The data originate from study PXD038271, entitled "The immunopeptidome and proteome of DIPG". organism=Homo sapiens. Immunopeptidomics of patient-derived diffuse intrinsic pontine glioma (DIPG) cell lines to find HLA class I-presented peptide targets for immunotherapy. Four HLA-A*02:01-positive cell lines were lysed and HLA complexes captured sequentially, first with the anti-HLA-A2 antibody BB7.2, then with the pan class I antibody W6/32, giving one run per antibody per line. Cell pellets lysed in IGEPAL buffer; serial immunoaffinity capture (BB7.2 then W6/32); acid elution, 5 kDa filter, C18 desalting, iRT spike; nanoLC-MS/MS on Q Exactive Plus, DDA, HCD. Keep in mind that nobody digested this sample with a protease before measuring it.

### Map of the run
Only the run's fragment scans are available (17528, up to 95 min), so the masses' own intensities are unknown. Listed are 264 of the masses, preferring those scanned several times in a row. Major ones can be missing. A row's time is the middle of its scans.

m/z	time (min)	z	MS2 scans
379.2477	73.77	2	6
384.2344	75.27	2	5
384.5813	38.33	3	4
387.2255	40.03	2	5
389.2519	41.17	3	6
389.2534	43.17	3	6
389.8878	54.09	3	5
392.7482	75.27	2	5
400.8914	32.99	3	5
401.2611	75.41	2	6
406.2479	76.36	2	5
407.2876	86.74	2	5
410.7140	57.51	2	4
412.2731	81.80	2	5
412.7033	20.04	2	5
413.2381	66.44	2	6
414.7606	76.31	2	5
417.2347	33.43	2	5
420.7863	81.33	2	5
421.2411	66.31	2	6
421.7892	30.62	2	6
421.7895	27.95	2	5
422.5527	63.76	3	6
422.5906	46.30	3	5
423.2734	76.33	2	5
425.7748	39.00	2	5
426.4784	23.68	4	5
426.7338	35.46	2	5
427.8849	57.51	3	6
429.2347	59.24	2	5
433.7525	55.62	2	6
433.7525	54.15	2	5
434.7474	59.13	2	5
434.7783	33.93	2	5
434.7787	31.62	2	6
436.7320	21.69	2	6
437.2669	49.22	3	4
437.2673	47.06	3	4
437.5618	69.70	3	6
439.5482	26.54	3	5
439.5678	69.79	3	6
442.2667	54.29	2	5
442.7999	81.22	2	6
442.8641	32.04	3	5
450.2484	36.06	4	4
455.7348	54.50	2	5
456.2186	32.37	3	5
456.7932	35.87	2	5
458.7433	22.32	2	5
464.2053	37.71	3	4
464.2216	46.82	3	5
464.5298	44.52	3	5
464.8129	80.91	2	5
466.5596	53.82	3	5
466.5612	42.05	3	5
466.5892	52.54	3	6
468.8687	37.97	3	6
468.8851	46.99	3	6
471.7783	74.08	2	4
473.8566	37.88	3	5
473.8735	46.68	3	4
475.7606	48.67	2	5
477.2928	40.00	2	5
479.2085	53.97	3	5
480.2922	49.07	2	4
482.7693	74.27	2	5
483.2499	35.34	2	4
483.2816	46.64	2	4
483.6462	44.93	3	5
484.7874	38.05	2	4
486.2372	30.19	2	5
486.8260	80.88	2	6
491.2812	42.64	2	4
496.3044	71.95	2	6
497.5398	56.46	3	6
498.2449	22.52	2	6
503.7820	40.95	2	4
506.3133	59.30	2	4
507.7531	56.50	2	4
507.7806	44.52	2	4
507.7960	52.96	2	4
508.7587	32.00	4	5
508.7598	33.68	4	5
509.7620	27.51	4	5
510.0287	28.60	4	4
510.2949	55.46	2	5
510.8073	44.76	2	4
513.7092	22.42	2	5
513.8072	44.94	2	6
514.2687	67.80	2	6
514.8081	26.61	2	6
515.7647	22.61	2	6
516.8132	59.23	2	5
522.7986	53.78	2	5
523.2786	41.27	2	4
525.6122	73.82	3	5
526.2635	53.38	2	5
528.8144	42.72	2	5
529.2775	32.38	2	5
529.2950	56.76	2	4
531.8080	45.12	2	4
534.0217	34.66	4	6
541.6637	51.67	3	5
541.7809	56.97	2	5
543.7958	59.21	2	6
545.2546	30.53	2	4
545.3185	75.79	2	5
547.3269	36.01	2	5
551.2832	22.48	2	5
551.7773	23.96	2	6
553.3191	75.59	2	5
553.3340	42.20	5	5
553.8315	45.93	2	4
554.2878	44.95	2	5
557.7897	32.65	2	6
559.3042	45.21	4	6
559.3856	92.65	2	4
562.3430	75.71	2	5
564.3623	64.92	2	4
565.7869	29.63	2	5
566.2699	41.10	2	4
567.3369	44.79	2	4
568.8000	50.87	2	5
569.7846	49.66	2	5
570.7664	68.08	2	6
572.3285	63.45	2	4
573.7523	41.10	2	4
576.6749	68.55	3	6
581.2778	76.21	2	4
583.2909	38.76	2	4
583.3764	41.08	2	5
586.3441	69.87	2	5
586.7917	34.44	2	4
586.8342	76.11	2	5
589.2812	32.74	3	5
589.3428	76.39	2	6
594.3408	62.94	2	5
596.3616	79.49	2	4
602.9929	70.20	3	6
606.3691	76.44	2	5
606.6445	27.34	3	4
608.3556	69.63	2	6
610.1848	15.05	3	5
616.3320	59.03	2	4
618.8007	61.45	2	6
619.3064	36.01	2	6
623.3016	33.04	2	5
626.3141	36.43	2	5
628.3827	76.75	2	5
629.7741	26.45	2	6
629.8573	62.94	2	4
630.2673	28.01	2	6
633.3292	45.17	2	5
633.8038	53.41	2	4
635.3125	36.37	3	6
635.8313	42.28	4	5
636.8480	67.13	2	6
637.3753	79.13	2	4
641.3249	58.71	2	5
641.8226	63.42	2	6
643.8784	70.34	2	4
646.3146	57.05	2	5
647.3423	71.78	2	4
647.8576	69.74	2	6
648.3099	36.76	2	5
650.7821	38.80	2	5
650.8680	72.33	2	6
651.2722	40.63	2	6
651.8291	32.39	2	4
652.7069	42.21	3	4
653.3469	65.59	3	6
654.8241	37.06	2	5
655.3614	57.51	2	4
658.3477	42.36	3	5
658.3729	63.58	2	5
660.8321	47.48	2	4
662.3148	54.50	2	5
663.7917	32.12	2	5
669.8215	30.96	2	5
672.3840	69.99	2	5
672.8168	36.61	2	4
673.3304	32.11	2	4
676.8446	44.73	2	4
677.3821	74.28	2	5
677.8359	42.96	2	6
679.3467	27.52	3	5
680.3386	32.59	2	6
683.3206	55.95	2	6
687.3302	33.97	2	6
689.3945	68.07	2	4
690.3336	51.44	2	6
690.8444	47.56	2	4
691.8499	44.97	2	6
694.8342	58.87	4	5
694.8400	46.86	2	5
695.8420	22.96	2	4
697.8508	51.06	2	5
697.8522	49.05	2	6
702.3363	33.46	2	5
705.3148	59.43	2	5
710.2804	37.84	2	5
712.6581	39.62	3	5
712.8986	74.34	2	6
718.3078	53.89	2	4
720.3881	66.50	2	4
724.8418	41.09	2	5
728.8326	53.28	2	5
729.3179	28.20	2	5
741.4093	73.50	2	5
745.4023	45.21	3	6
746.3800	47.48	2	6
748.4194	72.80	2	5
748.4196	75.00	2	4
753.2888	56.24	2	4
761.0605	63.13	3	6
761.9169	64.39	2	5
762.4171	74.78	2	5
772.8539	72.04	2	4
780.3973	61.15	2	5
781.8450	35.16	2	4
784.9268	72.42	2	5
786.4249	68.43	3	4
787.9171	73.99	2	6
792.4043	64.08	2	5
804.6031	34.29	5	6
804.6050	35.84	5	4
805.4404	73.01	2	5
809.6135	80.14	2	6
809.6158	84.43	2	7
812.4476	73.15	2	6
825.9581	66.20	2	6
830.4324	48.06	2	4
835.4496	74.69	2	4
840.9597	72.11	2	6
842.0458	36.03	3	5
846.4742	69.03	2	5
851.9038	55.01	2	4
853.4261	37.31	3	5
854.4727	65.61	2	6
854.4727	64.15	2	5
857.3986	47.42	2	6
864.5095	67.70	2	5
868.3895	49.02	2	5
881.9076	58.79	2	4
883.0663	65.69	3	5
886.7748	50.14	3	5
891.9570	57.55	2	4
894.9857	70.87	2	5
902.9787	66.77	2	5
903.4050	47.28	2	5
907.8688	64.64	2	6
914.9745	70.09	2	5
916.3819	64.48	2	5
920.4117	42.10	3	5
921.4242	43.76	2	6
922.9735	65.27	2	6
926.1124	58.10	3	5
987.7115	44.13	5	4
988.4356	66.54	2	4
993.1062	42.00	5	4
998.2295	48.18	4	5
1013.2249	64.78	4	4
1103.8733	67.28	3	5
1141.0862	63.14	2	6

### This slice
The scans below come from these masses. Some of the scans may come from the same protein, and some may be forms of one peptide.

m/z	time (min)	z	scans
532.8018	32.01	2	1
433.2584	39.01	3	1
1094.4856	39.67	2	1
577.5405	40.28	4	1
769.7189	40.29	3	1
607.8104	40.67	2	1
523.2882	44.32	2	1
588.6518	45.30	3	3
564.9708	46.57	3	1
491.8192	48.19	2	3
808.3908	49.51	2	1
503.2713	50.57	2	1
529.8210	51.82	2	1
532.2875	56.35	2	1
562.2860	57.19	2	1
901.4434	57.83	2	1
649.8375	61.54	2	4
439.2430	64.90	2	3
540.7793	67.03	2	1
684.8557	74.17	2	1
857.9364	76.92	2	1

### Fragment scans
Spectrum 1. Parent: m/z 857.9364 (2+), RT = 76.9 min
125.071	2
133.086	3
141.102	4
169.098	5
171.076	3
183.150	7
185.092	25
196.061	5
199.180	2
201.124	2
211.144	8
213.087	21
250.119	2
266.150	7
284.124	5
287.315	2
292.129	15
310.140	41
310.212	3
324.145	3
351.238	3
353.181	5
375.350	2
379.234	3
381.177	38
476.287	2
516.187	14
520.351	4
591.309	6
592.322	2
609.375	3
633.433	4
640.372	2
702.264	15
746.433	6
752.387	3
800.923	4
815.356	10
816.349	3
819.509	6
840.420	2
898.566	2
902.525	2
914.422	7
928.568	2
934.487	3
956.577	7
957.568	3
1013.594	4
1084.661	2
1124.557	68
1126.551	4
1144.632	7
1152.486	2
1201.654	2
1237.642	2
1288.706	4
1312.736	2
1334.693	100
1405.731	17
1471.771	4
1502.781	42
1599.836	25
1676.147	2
Peak annotations:
  516.187 y5
  702.264 y6
  815.356 y7
  914.422 y8
  1124.557 y10
  1237.642 y11
  1334.693 y12
  1405.731 y13
  1502.781 y14
  1599.836 y15
  213.087 b2
  310.140 b3
  381.177 b4
  591.309 b6
  292.129 b3-H2O
  185.092 a2
  353.181 a4
  141.102 internal-PA-CO
  169.098 internal-PA
  183.150 internal-PL-CO
  211.144 internal-PL
  266.150 internal-PPA
  310.212 internal-PLV
  324.145 internal-WH
  379.234 internal-PAPL
  476.287 internal-PPAPL
  520.351 internal-PLPLV
  609.375 internal-PLVIW
  633.433 internal-PLPLVI
  746.433 internal-PLVIWH
Ranked matches:
1) DPPAPLPLVIWHGMGD [99%]
Protein: Palmitoyl-protein thioesterase 1 (PPT1, P50897)

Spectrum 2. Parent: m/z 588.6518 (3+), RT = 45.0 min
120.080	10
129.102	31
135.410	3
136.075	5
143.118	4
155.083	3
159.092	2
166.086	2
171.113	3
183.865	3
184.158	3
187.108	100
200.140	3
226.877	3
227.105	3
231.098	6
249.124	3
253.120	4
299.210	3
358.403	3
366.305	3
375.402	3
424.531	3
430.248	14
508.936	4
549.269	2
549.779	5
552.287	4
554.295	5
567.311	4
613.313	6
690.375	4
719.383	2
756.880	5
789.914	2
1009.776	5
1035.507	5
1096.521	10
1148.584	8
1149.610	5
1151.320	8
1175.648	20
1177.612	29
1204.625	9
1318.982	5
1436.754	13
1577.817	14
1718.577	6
Peak annotations:
  187.108 y2
  171.113 b2
  299.210 b3
  430.248 b4
  554.295 b10++
  1204.625 b11
  1577.817 b14
  143.118 a2
  136.075 imm. Y
Ranked matches:
1) AVKMPEKEPPPPYLPA [90%]
Protein: Lysosomal-associated transmembrane protein 4A (LAPTM4A, Q15012)

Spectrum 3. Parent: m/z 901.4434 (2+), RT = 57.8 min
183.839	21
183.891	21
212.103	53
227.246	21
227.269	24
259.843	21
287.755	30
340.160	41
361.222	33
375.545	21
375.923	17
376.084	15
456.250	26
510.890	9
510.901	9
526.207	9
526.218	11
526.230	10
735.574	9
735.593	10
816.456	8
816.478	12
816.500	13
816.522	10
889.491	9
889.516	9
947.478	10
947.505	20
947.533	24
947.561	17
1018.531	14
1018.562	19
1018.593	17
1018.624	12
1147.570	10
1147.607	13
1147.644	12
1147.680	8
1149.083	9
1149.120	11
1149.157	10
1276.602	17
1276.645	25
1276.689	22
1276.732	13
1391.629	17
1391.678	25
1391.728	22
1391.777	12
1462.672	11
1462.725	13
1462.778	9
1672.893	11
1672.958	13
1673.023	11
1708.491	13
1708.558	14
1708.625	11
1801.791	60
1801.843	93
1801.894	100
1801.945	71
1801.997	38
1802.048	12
Peak annotations:
  361.222 y3
  816.500 y7
  947.533 y8
  1018.562 y9
  1147.607 y10
  1276.645 y11
  1391.678 y12
  1462.725 y13
  212.103 b2
  340.160 b3
  526.230 b5
Ranked matches:
1) PNQADEEAMTQIIRVS [99%]
Protein: Nuclear transcription factor Y subunit alpha (NFYA, P23511)

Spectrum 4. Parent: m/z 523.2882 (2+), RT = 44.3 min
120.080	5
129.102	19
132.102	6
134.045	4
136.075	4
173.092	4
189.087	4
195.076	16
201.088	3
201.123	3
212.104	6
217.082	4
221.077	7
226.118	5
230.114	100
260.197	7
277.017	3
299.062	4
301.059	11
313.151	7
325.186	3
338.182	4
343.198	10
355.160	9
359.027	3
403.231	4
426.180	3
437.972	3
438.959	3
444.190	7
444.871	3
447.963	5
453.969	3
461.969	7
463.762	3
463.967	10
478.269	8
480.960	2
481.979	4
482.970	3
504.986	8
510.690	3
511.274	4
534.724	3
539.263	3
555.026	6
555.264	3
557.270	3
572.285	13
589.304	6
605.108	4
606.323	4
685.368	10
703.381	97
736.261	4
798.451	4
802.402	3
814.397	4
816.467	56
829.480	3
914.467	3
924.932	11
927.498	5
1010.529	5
Peak annotations:
  132.102 y1
  260.197 y2
  478.269 y4
  606.323 y5
  703.381 y6
  816.467 y7
  230.114 b2
  343.198 b3
  914.467 b8
  589.304 y5-NH3
  685.368 y6-H2O
  798.451 y7-H2O
  927.498 y8-NH3
  463.762 y8-H2O++
  212.104 b2-H2O
  325.186 b3-H2O
  226.118 internal-PQ
  313.151 internal-PQS
  444.190 internal-PQSM
  572.285 internal-PQSMK
Ranked matches:
1) TQLPQSMKI [99%]
Protein: Short transient receptor potential channel 4-associated protein (TRPC4AP, Q8TEL6)

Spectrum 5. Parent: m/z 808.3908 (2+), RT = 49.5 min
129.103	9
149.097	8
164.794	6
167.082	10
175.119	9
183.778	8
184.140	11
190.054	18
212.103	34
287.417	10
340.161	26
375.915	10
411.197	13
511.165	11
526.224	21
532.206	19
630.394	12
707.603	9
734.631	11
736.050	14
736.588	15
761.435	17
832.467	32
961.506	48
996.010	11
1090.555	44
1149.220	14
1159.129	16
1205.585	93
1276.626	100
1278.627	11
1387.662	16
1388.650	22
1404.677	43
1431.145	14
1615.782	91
Relative to scan 3, the neutral mass is about 186.11 Da lighter. Recurring here: that scan's b2, b3 and b5. Moved by the same mass: scan 3's y3 to 175.119 (y1 here), y7 to 630.394 (y5 here), y8 to 761.435 (y6 here), y9 to 832.467 (y7 here), y10 to 961.506 (y8 here).
Peak annotations:
  175.119 y1
  630.394 y5
  761.435 y6
  832.467 y7
  961.506 y8
  1090.555 y9
  1205.585 y10
  1276.626 y11
  1404.677 y12
  212.103 b2
  340.161 b3
  411.197 b4
  526.224 b5
  1387.662 y12-NH3
  1615.782 p
Ranked matches:
1) PNQADEEAMTQIIR [99%]
Protein: Nuclear transcription factor Y subunit alpha (NFYA, P23511)

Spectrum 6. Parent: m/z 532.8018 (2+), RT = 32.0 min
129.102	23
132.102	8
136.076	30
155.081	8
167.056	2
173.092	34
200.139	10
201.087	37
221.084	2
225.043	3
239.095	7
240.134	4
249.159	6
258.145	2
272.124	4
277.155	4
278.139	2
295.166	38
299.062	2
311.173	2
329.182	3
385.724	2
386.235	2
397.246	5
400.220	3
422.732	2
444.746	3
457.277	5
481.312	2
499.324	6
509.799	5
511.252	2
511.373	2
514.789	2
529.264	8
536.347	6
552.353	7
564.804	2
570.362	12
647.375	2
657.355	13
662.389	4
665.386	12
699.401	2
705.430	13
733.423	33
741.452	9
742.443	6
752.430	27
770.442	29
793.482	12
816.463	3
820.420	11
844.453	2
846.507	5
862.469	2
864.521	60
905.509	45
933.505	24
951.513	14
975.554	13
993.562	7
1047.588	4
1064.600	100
Peak annotations:
  132.102 y1
  295.166 y2
  536.347 y4
  665.386 y5
  793.482 y6
  397.246 y6++
  864.521 y7
  993.562 y8
  201.087 b2
  272.124 b3
  400.220 b4
  529.264 b5
  657.355 b6
  329.182 b6++
  770.442 b7
  385.724 b7++
  933.505 b8
  277.155 y2-H2O
  647.375 y5-H2O
  846.507 y7-H2O
  975.554 y8-H2O
  511.252 b5-H2O
  752.430 b7-H2O
  173.092 a2
  742.443 a7
  905.509 a8
  1064.600 p
  200.139 internal-AK
  240.134 internal-KE-H2O
  258.145 internal-KE
  457.277 internal-AKEK
  499.324 internal-KEKI
  136.076 imm. Y
Ranked matches:
1) AEAKEKIYL [99%]
Protein: Leucine--tRNA ligase, cytoplasmic (LARS1, Q9P2J5)

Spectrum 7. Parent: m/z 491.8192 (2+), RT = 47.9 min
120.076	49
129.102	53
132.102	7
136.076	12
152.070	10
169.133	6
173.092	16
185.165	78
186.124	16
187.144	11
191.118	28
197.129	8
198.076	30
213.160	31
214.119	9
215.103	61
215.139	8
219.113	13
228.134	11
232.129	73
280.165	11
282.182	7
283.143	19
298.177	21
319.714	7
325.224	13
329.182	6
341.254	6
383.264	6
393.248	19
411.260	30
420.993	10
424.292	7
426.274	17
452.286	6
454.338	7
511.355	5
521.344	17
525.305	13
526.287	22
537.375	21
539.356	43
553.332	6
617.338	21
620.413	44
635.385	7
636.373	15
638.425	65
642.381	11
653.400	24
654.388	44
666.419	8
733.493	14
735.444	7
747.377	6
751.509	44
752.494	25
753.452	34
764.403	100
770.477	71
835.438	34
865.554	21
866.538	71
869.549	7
Peak annotations:
  232.129 y2
  642.381 y6
  770.477 y7
  869.549 y8
  213.160 b2
  341.254 b3
  537.375 b5
  638.425 b6
  319.714 b6++
  751.509 b7
  865.554 b8
  214.119 y2-H2O
  215.103 y2-NH3
  753.452 y7-NH3
  426.274 y8-H2O++
  620.413 b6-H2O
  733.493 b7-H2O
  185.165 a2
  280.165 internal-PVT-H2O
  298.177 internal-PVT
  325.224 internal-VKP
  329.182 internal-TIN
  411.260 internal-PVTI
  424.292 internal-VKPV
  525.305 internal-PVTIN
Ranked matches:
1) LVKPVTINV [99%]
Protein: Probable ATP-dependent RNA helicase DDX41 (DDX41, Q9UJV9)

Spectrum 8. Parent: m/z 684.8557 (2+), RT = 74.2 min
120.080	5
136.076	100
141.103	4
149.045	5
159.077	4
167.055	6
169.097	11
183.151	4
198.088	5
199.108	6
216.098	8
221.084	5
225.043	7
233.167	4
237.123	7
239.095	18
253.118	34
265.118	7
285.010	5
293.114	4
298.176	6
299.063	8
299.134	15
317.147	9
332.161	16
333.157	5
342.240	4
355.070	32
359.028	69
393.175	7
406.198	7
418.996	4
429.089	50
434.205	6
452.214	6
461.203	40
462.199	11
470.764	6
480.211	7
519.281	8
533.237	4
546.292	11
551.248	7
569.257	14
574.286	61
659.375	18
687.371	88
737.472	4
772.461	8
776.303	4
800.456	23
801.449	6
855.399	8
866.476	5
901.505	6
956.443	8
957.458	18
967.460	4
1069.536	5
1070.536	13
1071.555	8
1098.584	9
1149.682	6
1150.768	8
Peak annotations:
  253.118 y2
  569.257 y6
  169.097 b2
  332.161 b3
  461.203 b4
  574.286 b5
  687.371 b6
  800.456 b7
  901.505 b8
  393.175 y4-H2O
  551.248 y6-H2O
  1098.584 b11-H2O
  141.103 a2
  546.292 a5
  659.375 a6
  772.461 a7
  159.077 internal-TG
  198.088 internal-TGG-H2O
  216.098 internal-TGG
  237.123 internal-TY-CO
  265.118 internal-TY
  293.114 internal-YE
  317.147 internal-TGGT
  406.198 internal-YEL
  519.281 internal-YELL
  136.076 imm. Y
Ranked matches:
1) PAYELLITGGTYA [99%]
Protein: Tetraspanin-3 (TSPAN3, O60637)

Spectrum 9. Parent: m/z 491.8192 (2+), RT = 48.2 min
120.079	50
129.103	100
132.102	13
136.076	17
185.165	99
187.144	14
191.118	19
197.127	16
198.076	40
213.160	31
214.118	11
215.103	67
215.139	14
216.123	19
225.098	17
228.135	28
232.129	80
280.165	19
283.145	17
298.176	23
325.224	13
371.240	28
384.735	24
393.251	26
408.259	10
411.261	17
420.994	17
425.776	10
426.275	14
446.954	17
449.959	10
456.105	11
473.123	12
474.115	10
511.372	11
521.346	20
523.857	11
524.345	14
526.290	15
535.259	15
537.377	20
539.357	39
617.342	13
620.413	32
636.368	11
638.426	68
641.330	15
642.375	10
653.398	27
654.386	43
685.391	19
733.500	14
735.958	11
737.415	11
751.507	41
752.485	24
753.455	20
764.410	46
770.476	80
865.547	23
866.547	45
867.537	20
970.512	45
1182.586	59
Same precursor as scan 7 and at about the same time. Shared peaks include that scan's b2, b5, b6, b7, b8, y2, y6 and y7.
Peak annotations:
  232.129 y2
  642.375 y6
  770.476 y7
  213.160 b2
  537.377 b5
  638.426 b6
  751.507 b7
  865.547 b8
  214.118 y2-H2O
  215.103 y2-NH3
  753.455 y7-NH3
  426.275 y8-H2O++
  620.413 b6-H2O
  733.500 b7-H2O
  185.165 a2
  280.165 internal-PVT-H2O
  298.176 internal-PVT
  325.224 internal-VKP
  411.261 internal-PVTI
Ranked matches:
1) LVKPVTINV [99%]
Protein: Probable ATP-dependent RNA helicase DDX41 (DDX41, Q9UJV9)

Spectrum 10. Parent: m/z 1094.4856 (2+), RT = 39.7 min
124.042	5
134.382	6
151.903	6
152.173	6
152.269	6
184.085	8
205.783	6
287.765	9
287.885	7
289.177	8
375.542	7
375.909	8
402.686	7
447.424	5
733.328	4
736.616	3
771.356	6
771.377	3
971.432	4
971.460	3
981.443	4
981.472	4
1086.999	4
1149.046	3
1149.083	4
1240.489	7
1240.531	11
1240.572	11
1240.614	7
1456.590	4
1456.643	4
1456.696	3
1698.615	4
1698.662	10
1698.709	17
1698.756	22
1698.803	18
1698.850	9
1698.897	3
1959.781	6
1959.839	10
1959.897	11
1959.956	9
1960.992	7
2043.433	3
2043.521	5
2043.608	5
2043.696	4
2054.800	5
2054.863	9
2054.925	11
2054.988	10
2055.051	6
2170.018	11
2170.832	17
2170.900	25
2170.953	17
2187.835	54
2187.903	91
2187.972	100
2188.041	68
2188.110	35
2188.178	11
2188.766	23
Peak annotations:
  733.328 y6
  1959.897 y17
  771.356 b7
  1240.531 b11
  1698.756 b15
  2054.925 b18
  971.432 y17-H2O++
Ranked matches:
1) [+42.0106]-ADSGLREPQEDSQKDLEND [90%]
Protein: Torsin-1A-interacting protein 2 (TOR1AIP2, Q8NFQ8)

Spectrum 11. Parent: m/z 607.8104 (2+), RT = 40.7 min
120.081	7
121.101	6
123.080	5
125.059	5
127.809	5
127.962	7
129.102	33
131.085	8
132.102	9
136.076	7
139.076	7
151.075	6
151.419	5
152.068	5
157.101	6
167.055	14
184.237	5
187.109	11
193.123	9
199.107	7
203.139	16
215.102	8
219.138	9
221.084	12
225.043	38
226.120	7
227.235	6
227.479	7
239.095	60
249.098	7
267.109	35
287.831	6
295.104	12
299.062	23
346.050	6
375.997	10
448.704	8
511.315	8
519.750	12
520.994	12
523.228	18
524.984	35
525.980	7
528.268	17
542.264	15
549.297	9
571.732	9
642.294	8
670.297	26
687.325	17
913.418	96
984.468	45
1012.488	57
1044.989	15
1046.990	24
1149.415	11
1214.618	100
Peak annotations:
  132.102 y1
  203.139 y2
  267.109 b2
  523.228 b5
  670.297 b6
  913.418 b8
  1012.488 b9
  542.264 b10++
  249.098 b2-H2O
  448.704 b8-NH3++
  1214.618 p
  120.081 imm. F
Ranked matches:
1) HENAAFKDVAL [99%]
Protein: Torsin-1A-interacting protein 2 (TOR1AIP2, Q8NFQ8) (or a close relative)

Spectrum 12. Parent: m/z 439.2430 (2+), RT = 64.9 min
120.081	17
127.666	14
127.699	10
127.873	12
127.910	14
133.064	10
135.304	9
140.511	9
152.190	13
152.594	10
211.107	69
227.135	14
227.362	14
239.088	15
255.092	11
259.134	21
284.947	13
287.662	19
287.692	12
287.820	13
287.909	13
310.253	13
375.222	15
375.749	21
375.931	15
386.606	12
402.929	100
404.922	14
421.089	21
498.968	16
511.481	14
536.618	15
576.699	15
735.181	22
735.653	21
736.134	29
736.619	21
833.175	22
Peak annotations: -
Ranked matches: no peptide assigned

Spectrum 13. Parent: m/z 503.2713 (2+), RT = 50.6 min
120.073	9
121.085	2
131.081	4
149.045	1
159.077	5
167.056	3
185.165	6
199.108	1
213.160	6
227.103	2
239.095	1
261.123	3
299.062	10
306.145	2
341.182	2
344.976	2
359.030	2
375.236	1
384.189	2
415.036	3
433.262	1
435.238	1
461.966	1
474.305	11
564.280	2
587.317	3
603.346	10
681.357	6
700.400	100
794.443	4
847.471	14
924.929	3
Peak annotations:
  375.236 y3
  474.305 y4
  603.346 y5
  700.400 y6
  847.471 y7
  159.077 b2
  306.145 b3
  131.081 a2
  199.108 internal-PE-CO
  227.103 internal-PE
Ranked matches:
1) SAFPEVRSL [99%]
Protein: tRNA (32-2'-O)-methyltransferase regulator THADA (THADA, Q6YHU6)

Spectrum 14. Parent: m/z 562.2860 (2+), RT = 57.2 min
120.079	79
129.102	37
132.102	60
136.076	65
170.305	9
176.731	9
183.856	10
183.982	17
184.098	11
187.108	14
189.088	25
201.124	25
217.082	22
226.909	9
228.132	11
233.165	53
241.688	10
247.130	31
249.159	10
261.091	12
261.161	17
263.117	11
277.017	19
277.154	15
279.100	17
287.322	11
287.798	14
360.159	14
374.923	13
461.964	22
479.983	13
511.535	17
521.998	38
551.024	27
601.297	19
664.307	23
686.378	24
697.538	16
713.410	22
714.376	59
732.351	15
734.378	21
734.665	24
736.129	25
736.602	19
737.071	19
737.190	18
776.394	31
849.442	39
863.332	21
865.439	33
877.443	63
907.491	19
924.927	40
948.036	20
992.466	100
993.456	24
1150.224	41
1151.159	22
Peak annotations:
  132.102 y1
  247.130 y2
  907.491 y7
  217.082 b2
  601.297 b5
  714.376 b6
  877.443 b7
  992.466 b8
  776.394 y6-H2O
  189.088 a2
  136.076 imm. Y
Ranked matches:
1) SELRDIYDL [98%]
Protein: Leucine-rich repeat flightless-interacting protein 2 (LRRFIP2, Q9Y608)

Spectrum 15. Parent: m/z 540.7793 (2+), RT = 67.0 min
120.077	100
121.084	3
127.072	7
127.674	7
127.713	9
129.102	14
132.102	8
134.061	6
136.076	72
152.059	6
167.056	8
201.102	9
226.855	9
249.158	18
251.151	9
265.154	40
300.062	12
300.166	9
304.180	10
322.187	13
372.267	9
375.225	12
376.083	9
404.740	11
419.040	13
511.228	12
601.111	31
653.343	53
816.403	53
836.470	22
Peak annotations:
  265.154 y2
  251.151 b2
  322.187 b3
  653.343 b6
  816.403 b7
  304.180 b3-H2O
  136.076 imm. Y
Ranked matches:
1) HLAPSFYFV [95%]
Protein: Complement C4-A (C4A, P0C0L4) (or a close relative)

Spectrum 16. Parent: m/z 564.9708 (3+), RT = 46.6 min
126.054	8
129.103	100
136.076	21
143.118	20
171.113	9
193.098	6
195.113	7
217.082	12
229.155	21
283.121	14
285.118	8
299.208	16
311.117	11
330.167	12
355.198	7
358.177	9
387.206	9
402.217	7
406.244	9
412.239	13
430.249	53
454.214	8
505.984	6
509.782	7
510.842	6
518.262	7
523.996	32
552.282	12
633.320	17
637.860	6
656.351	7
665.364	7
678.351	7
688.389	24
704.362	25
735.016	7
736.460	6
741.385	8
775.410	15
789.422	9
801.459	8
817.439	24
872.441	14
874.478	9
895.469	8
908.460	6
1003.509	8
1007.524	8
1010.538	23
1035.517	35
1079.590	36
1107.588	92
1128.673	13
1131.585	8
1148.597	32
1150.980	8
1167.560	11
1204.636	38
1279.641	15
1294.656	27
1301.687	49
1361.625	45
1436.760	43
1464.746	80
Against scan 2, the neutral mass is about 71.04 Da lighter. Recurring here: that scan's b2, b3, b4 and b11.
Peak annotations:
  229.155 y2
  171.113 b2
  299.208 b3
  430.249 b4
  656.351 b6
  1010.538 b9
  1107.588 b10
  1204.636 b11
  1301.687 b12
  1464.746 b13
  789.422 b14++
  1148.597 y10-H2O
  412.239 b4-H2O
  895.469 b8-H2O
  143.118 a2
  1079.590 a10
  1436.760 a13
  195.113 internal-PP
  355.198 internal-PEK
  358.177 internal-PPY
  552.282 internal-PPPPY
  665.364 internal-PPPPYL
  678.351 internal-PEKEPP
  136.076 imm. Y
Ranked matches:
1) AVKMPEKEPPPPYLP [99%]
Protein: Lysosomal-associated transmembrane protein 4A (LAPTM4A, Q15012)

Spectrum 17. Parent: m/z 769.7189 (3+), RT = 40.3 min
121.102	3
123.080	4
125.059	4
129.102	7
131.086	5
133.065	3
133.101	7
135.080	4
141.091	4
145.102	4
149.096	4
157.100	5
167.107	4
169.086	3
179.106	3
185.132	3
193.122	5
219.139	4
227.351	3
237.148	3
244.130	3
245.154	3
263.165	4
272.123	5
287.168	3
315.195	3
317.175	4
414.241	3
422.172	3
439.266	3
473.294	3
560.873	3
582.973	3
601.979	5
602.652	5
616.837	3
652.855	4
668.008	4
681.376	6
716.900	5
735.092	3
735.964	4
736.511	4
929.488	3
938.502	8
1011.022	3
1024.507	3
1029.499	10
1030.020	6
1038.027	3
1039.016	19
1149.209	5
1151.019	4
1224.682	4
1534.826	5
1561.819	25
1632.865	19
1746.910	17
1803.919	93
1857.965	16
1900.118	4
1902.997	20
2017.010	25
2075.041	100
Peak annotations:
  1224.682 b10
  681.376 b11++
  716.900 b12++
  1561.819 b13
  1632.865 b14
  1746.910 b15
  1803.919 b16
  1902.997 b17
  2075.041 b19
  1038.027 b19++
  272.123 y3-H2O
  245.154 b4-NH3++
  1029.499 b19-NH3++
Ranked matches:
1) LVHRYSVLQQHAEANGVDGVD [90%]
Protein: Sortilin (SORT1, Q99523)

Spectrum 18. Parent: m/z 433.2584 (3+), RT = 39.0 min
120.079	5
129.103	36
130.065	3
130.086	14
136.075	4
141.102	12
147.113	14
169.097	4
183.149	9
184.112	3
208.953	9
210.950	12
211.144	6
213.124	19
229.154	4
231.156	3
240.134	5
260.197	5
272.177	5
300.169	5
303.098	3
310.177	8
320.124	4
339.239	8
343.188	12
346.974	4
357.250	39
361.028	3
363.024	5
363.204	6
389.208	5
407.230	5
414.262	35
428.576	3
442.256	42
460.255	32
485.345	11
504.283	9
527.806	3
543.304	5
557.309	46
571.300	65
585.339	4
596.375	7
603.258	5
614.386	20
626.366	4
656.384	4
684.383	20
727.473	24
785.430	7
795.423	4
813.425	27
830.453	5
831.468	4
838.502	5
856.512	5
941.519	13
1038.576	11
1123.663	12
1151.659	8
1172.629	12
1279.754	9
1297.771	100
Peak annotations:
  147.113 y1
  260.197 y2
  357.250 y3
  485.345 y4
  614.386 y5
  727.473 y6
  856.512 y7
  343.188 b2
  442.256 b3
  571.300 b4
  684.383 b5
  813.425 b6
  941.519 b7
  1038.576 b8
  1151.659 b9
  129.103 y1-H2O
  130.086 y1-NH3
  339.239 y3-H2O
  596.375 y5-H2O
  838.502 y7-H2O
  414.262 a3
  543.304 a4
  656.384 a5
  785.430 a6
  1123.663 a9
  1297.771 p
  183.149 internal-PL-CO
  211.144 internal-PL
Ranked matches:
1) RWVELEKPLK [99%]
Protein: Tyrosine-protein phosphatase non-receptor type 14 (PTPN14, Q15678)

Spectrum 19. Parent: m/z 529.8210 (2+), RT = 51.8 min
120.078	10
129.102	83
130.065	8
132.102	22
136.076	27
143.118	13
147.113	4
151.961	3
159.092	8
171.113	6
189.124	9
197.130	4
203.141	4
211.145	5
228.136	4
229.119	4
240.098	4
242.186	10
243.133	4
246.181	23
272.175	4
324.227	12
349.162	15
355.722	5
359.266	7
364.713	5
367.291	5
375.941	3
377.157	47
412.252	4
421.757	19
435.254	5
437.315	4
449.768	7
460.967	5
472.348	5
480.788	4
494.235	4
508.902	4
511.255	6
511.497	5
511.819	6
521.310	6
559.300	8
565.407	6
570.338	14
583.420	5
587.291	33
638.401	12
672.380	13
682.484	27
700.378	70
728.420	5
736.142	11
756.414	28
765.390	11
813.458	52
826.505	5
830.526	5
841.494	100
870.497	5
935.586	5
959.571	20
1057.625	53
Peak annotations:
  246.181 y2
  359.266 y3
  472.348 y4
  682.484 y6
  240.098 b2
  377.157 b3
  587.291 b5
  700.378 b6
  813.458 b7
  349.162 a3
  559.300 a5
  672.380 a6
  521.310 p-NH3++
  324.227 internal-PLI
  437.315 internal-PLIL
  565.407 internal-PLILK
Ranked matches:
1) [-17.0265]-QQHPLILKV [98%]
Protein: Glutamine and serine-rich protein 1 (QSER1, Q2KHR3)

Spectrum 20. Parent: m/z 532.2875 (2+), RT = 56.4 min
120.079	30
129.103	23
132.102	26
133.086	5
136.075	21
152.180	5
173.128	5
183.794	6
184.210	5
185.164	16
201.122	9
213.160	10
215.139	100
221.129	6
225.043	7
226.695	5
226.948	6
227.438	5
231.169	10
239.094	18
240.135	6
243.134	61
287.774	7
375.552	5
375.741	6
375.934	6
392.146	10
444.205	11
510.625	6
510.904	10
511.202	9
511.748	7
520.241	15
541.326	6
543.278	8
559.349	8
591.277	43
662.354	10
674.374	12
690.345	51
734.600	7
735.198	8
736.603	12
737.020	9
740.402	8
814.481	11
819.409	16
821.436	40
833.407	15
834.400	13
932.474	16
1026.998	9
Peak annotations:
  132.102 y1
  231.169 y2
  559.349 y5
  674.374 y6
  821.436 y7
  243.134 b2
  833.407 b7
  932.474 b8
  213.160 y2-H2O
  215.139 a2
  392.146 internal-EFD
  520.241 internal-FDEK
  120.079 imm. F
Ranked matches:
1) LEFDEKAVL [99%]
Protein: Leucine--tRNA ligase, cytoplasmic (LARS1, Q9P2J5)

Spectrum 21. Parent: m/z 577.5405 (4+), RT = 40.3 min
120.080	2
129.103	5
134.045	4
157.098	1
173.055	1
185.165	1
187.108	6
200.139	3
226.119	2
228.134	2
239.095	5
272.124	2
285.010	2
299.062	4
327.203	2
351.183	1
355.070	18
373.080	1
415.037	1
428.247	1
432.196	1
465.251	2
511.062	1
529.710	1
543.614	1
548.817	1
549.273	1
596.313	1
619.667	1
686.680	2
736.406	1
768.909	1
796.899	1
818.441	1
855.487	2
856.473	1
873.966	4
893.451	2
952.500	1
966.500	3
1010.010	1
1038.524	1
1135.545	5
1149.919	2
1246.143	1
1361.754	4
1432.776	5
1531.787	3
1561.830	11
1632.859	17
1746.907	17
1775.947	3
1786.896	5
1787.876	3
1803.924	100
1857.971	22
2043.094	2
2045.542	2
Same neutral mass as scan 17, in a different charge state and at about the same time. Shared peaks include scan 17's b13, b14, b15 and b16.
Peak annotations:
  134.045 y1
  549.273 y20++++
  855.487 b7
  428.247 b7++
  548.817 b9++
  1361.754 b11
  1432.776 b12
  1561.830 b13
  1632.859 b14
  1746.907 b15
  873.966 b15++
  1803.924 b16
  272.124 y3-H2O
  1786.896 b16-NH3
  893.451 b16-H2O++
  185.165 a2
  129.103 internal-GV-CO
  157.098 internal-GV
  173.055 internal-DG
  187.108 internal-SV
Ranked matches:
1) LVHRYSVLQQHAEANGVDGVD [90%]
Protein: Sortilin (SORT1, Q99523)

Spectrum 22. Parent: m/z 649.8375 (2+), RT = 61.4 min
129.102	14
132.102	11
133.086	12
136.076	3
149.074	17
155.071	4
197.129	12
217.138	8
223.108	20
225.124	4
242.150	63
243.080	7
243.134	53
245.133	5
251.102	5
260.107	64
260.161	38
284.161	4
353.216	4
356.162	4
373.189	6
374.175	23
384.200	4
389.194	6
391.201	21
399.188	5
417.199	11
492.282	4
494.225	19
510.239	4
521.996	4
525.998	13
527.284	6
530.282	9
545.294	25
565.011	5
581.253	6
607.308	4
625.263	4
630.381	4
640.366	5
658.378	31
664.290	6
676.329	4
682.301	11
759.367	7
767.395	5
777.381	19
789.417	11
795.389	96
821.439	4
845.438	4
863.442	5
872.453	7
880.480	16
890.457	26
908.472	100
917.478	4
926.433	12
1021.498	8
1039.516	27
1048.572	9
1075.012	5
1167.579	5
Peak annotations:
  132.102 y1
  260.161 y2
  391.201 y3
  1048.572 y9
  251.102 b2
  494.225 b4
  581.253 b5
  682.301 b6
  795.389 b7
  908.472 b8
  1039.516 b9
  1167.579 b10
  242.150 y2-H2O
  243.134 y2-NH3
  373.189 y3-H2O
  374.175 y3-NH3
  664.290 b6-H2O
  777.381 b7-H2O
  389.194 b7-H2O++
  890.457 b8-H2O
  1021.498 b9-H2O
  223.108 a2
  767.395 a7
  880.480 a8
  217.138 internal-IM-CO
  245.133 internal-IM
  260.107 internal-MQ
  417.199 internal-DSTL
  136.076 imm. Y
Ranked matches:
1) SYKDSTLIMQL [99%]
Protein: 14-3-3 protein theta (YWHAQ, P27348) (or a close relative)

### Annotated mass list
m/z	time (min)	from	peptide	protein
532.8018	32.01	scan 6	AEAKEKIYL	LARS1
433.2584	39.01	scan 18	RWVELEKPLK	PTPN14
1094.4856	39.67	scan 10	[+42.0106]-ADSGLREPQEDSQKDLEND	TOR1AIP2
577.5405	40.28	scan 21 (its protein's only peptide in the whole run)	LVHRYSVLQQHAEANGVDGVD	SORT1 (rests on one peptide)
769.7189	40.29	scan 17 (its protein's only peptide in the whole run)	LVHRYSVLQQHAEANGVDGVD	SORT1 (rests on one peptide)
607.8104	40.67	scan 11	HENAAFKDVAL	TOR1AIP2 (or a close relative)
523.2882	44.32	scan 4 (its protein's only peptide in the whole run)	TQLPQSMKI	TRPC4AP (rests on one peptide)
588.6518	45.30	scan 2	AVKMPEKEPPPPYLPA	LAPTM4A
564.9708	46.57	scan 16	AVKMPEKEPPPPYLP	LAPTM4A
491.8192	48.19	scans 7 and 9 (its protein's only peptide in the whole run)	LVKPVTINV	DDX41 (rests on one peptide)
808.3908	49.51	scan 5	PNQADEEAMTQIIR	NFYA
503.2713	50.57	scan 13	SAFPEVRSL	THADA
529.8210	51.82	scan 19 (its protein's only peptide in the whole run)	[-17.0265]-QQHPLILKV	QSER1 (rests on one peptide)
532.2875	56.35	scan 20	LEFDEKAVL	LARS1
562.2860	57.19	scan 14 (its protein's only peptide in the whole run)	SELRDIYDL	LRRFIP2 (rests on one peptide)
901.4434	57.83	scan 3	PNQADEEAMTQIIRVS	NFYA
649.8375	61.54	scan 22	SYKDSTLIMQL	YWHAQ (or a close relative)
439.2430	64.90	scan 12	not assigned	-
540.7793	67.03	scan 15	HLAPSFYFV	C4A (or a close relative)
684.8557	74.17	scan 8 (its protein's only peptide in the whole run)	PAYELLITGGTYA	TSPAN3 (rests on one peptide)
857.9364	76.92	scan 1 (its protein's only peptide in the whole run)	DPPAPLPLVIWHGMGD	PPT1 (rests on one peptide)

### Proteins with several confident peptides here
- Scans 2 and 16: 2 peptides of Lysosomal-associated transmembrane protein 4A (LAPTM4A, Q15012). These scans cover residues 218-233 of its 233 residues.
- Scans 3 and 5: 2 peptides of Nuclear transcription factor Y subunit alpha (NFYA, P23511). These scans cover residues 332-347 of its 347 residues.
- Scans 6 and 20: 2 peptides of Leucine--tRNA ligase, cytoplasmic (LARS1, Q9P2J5). These scans cover residues 461-469 and 1012-1020 of its 1176 residues.
- Scans 10 and 11: 2 peptides of Torsin-1A-interacting protein 2 (TOR1AIP2, Q8NFQ8). These scans cover residues 2-20 and 384-394 of its 470 residues. 1 of the peptides could also come from a close relative.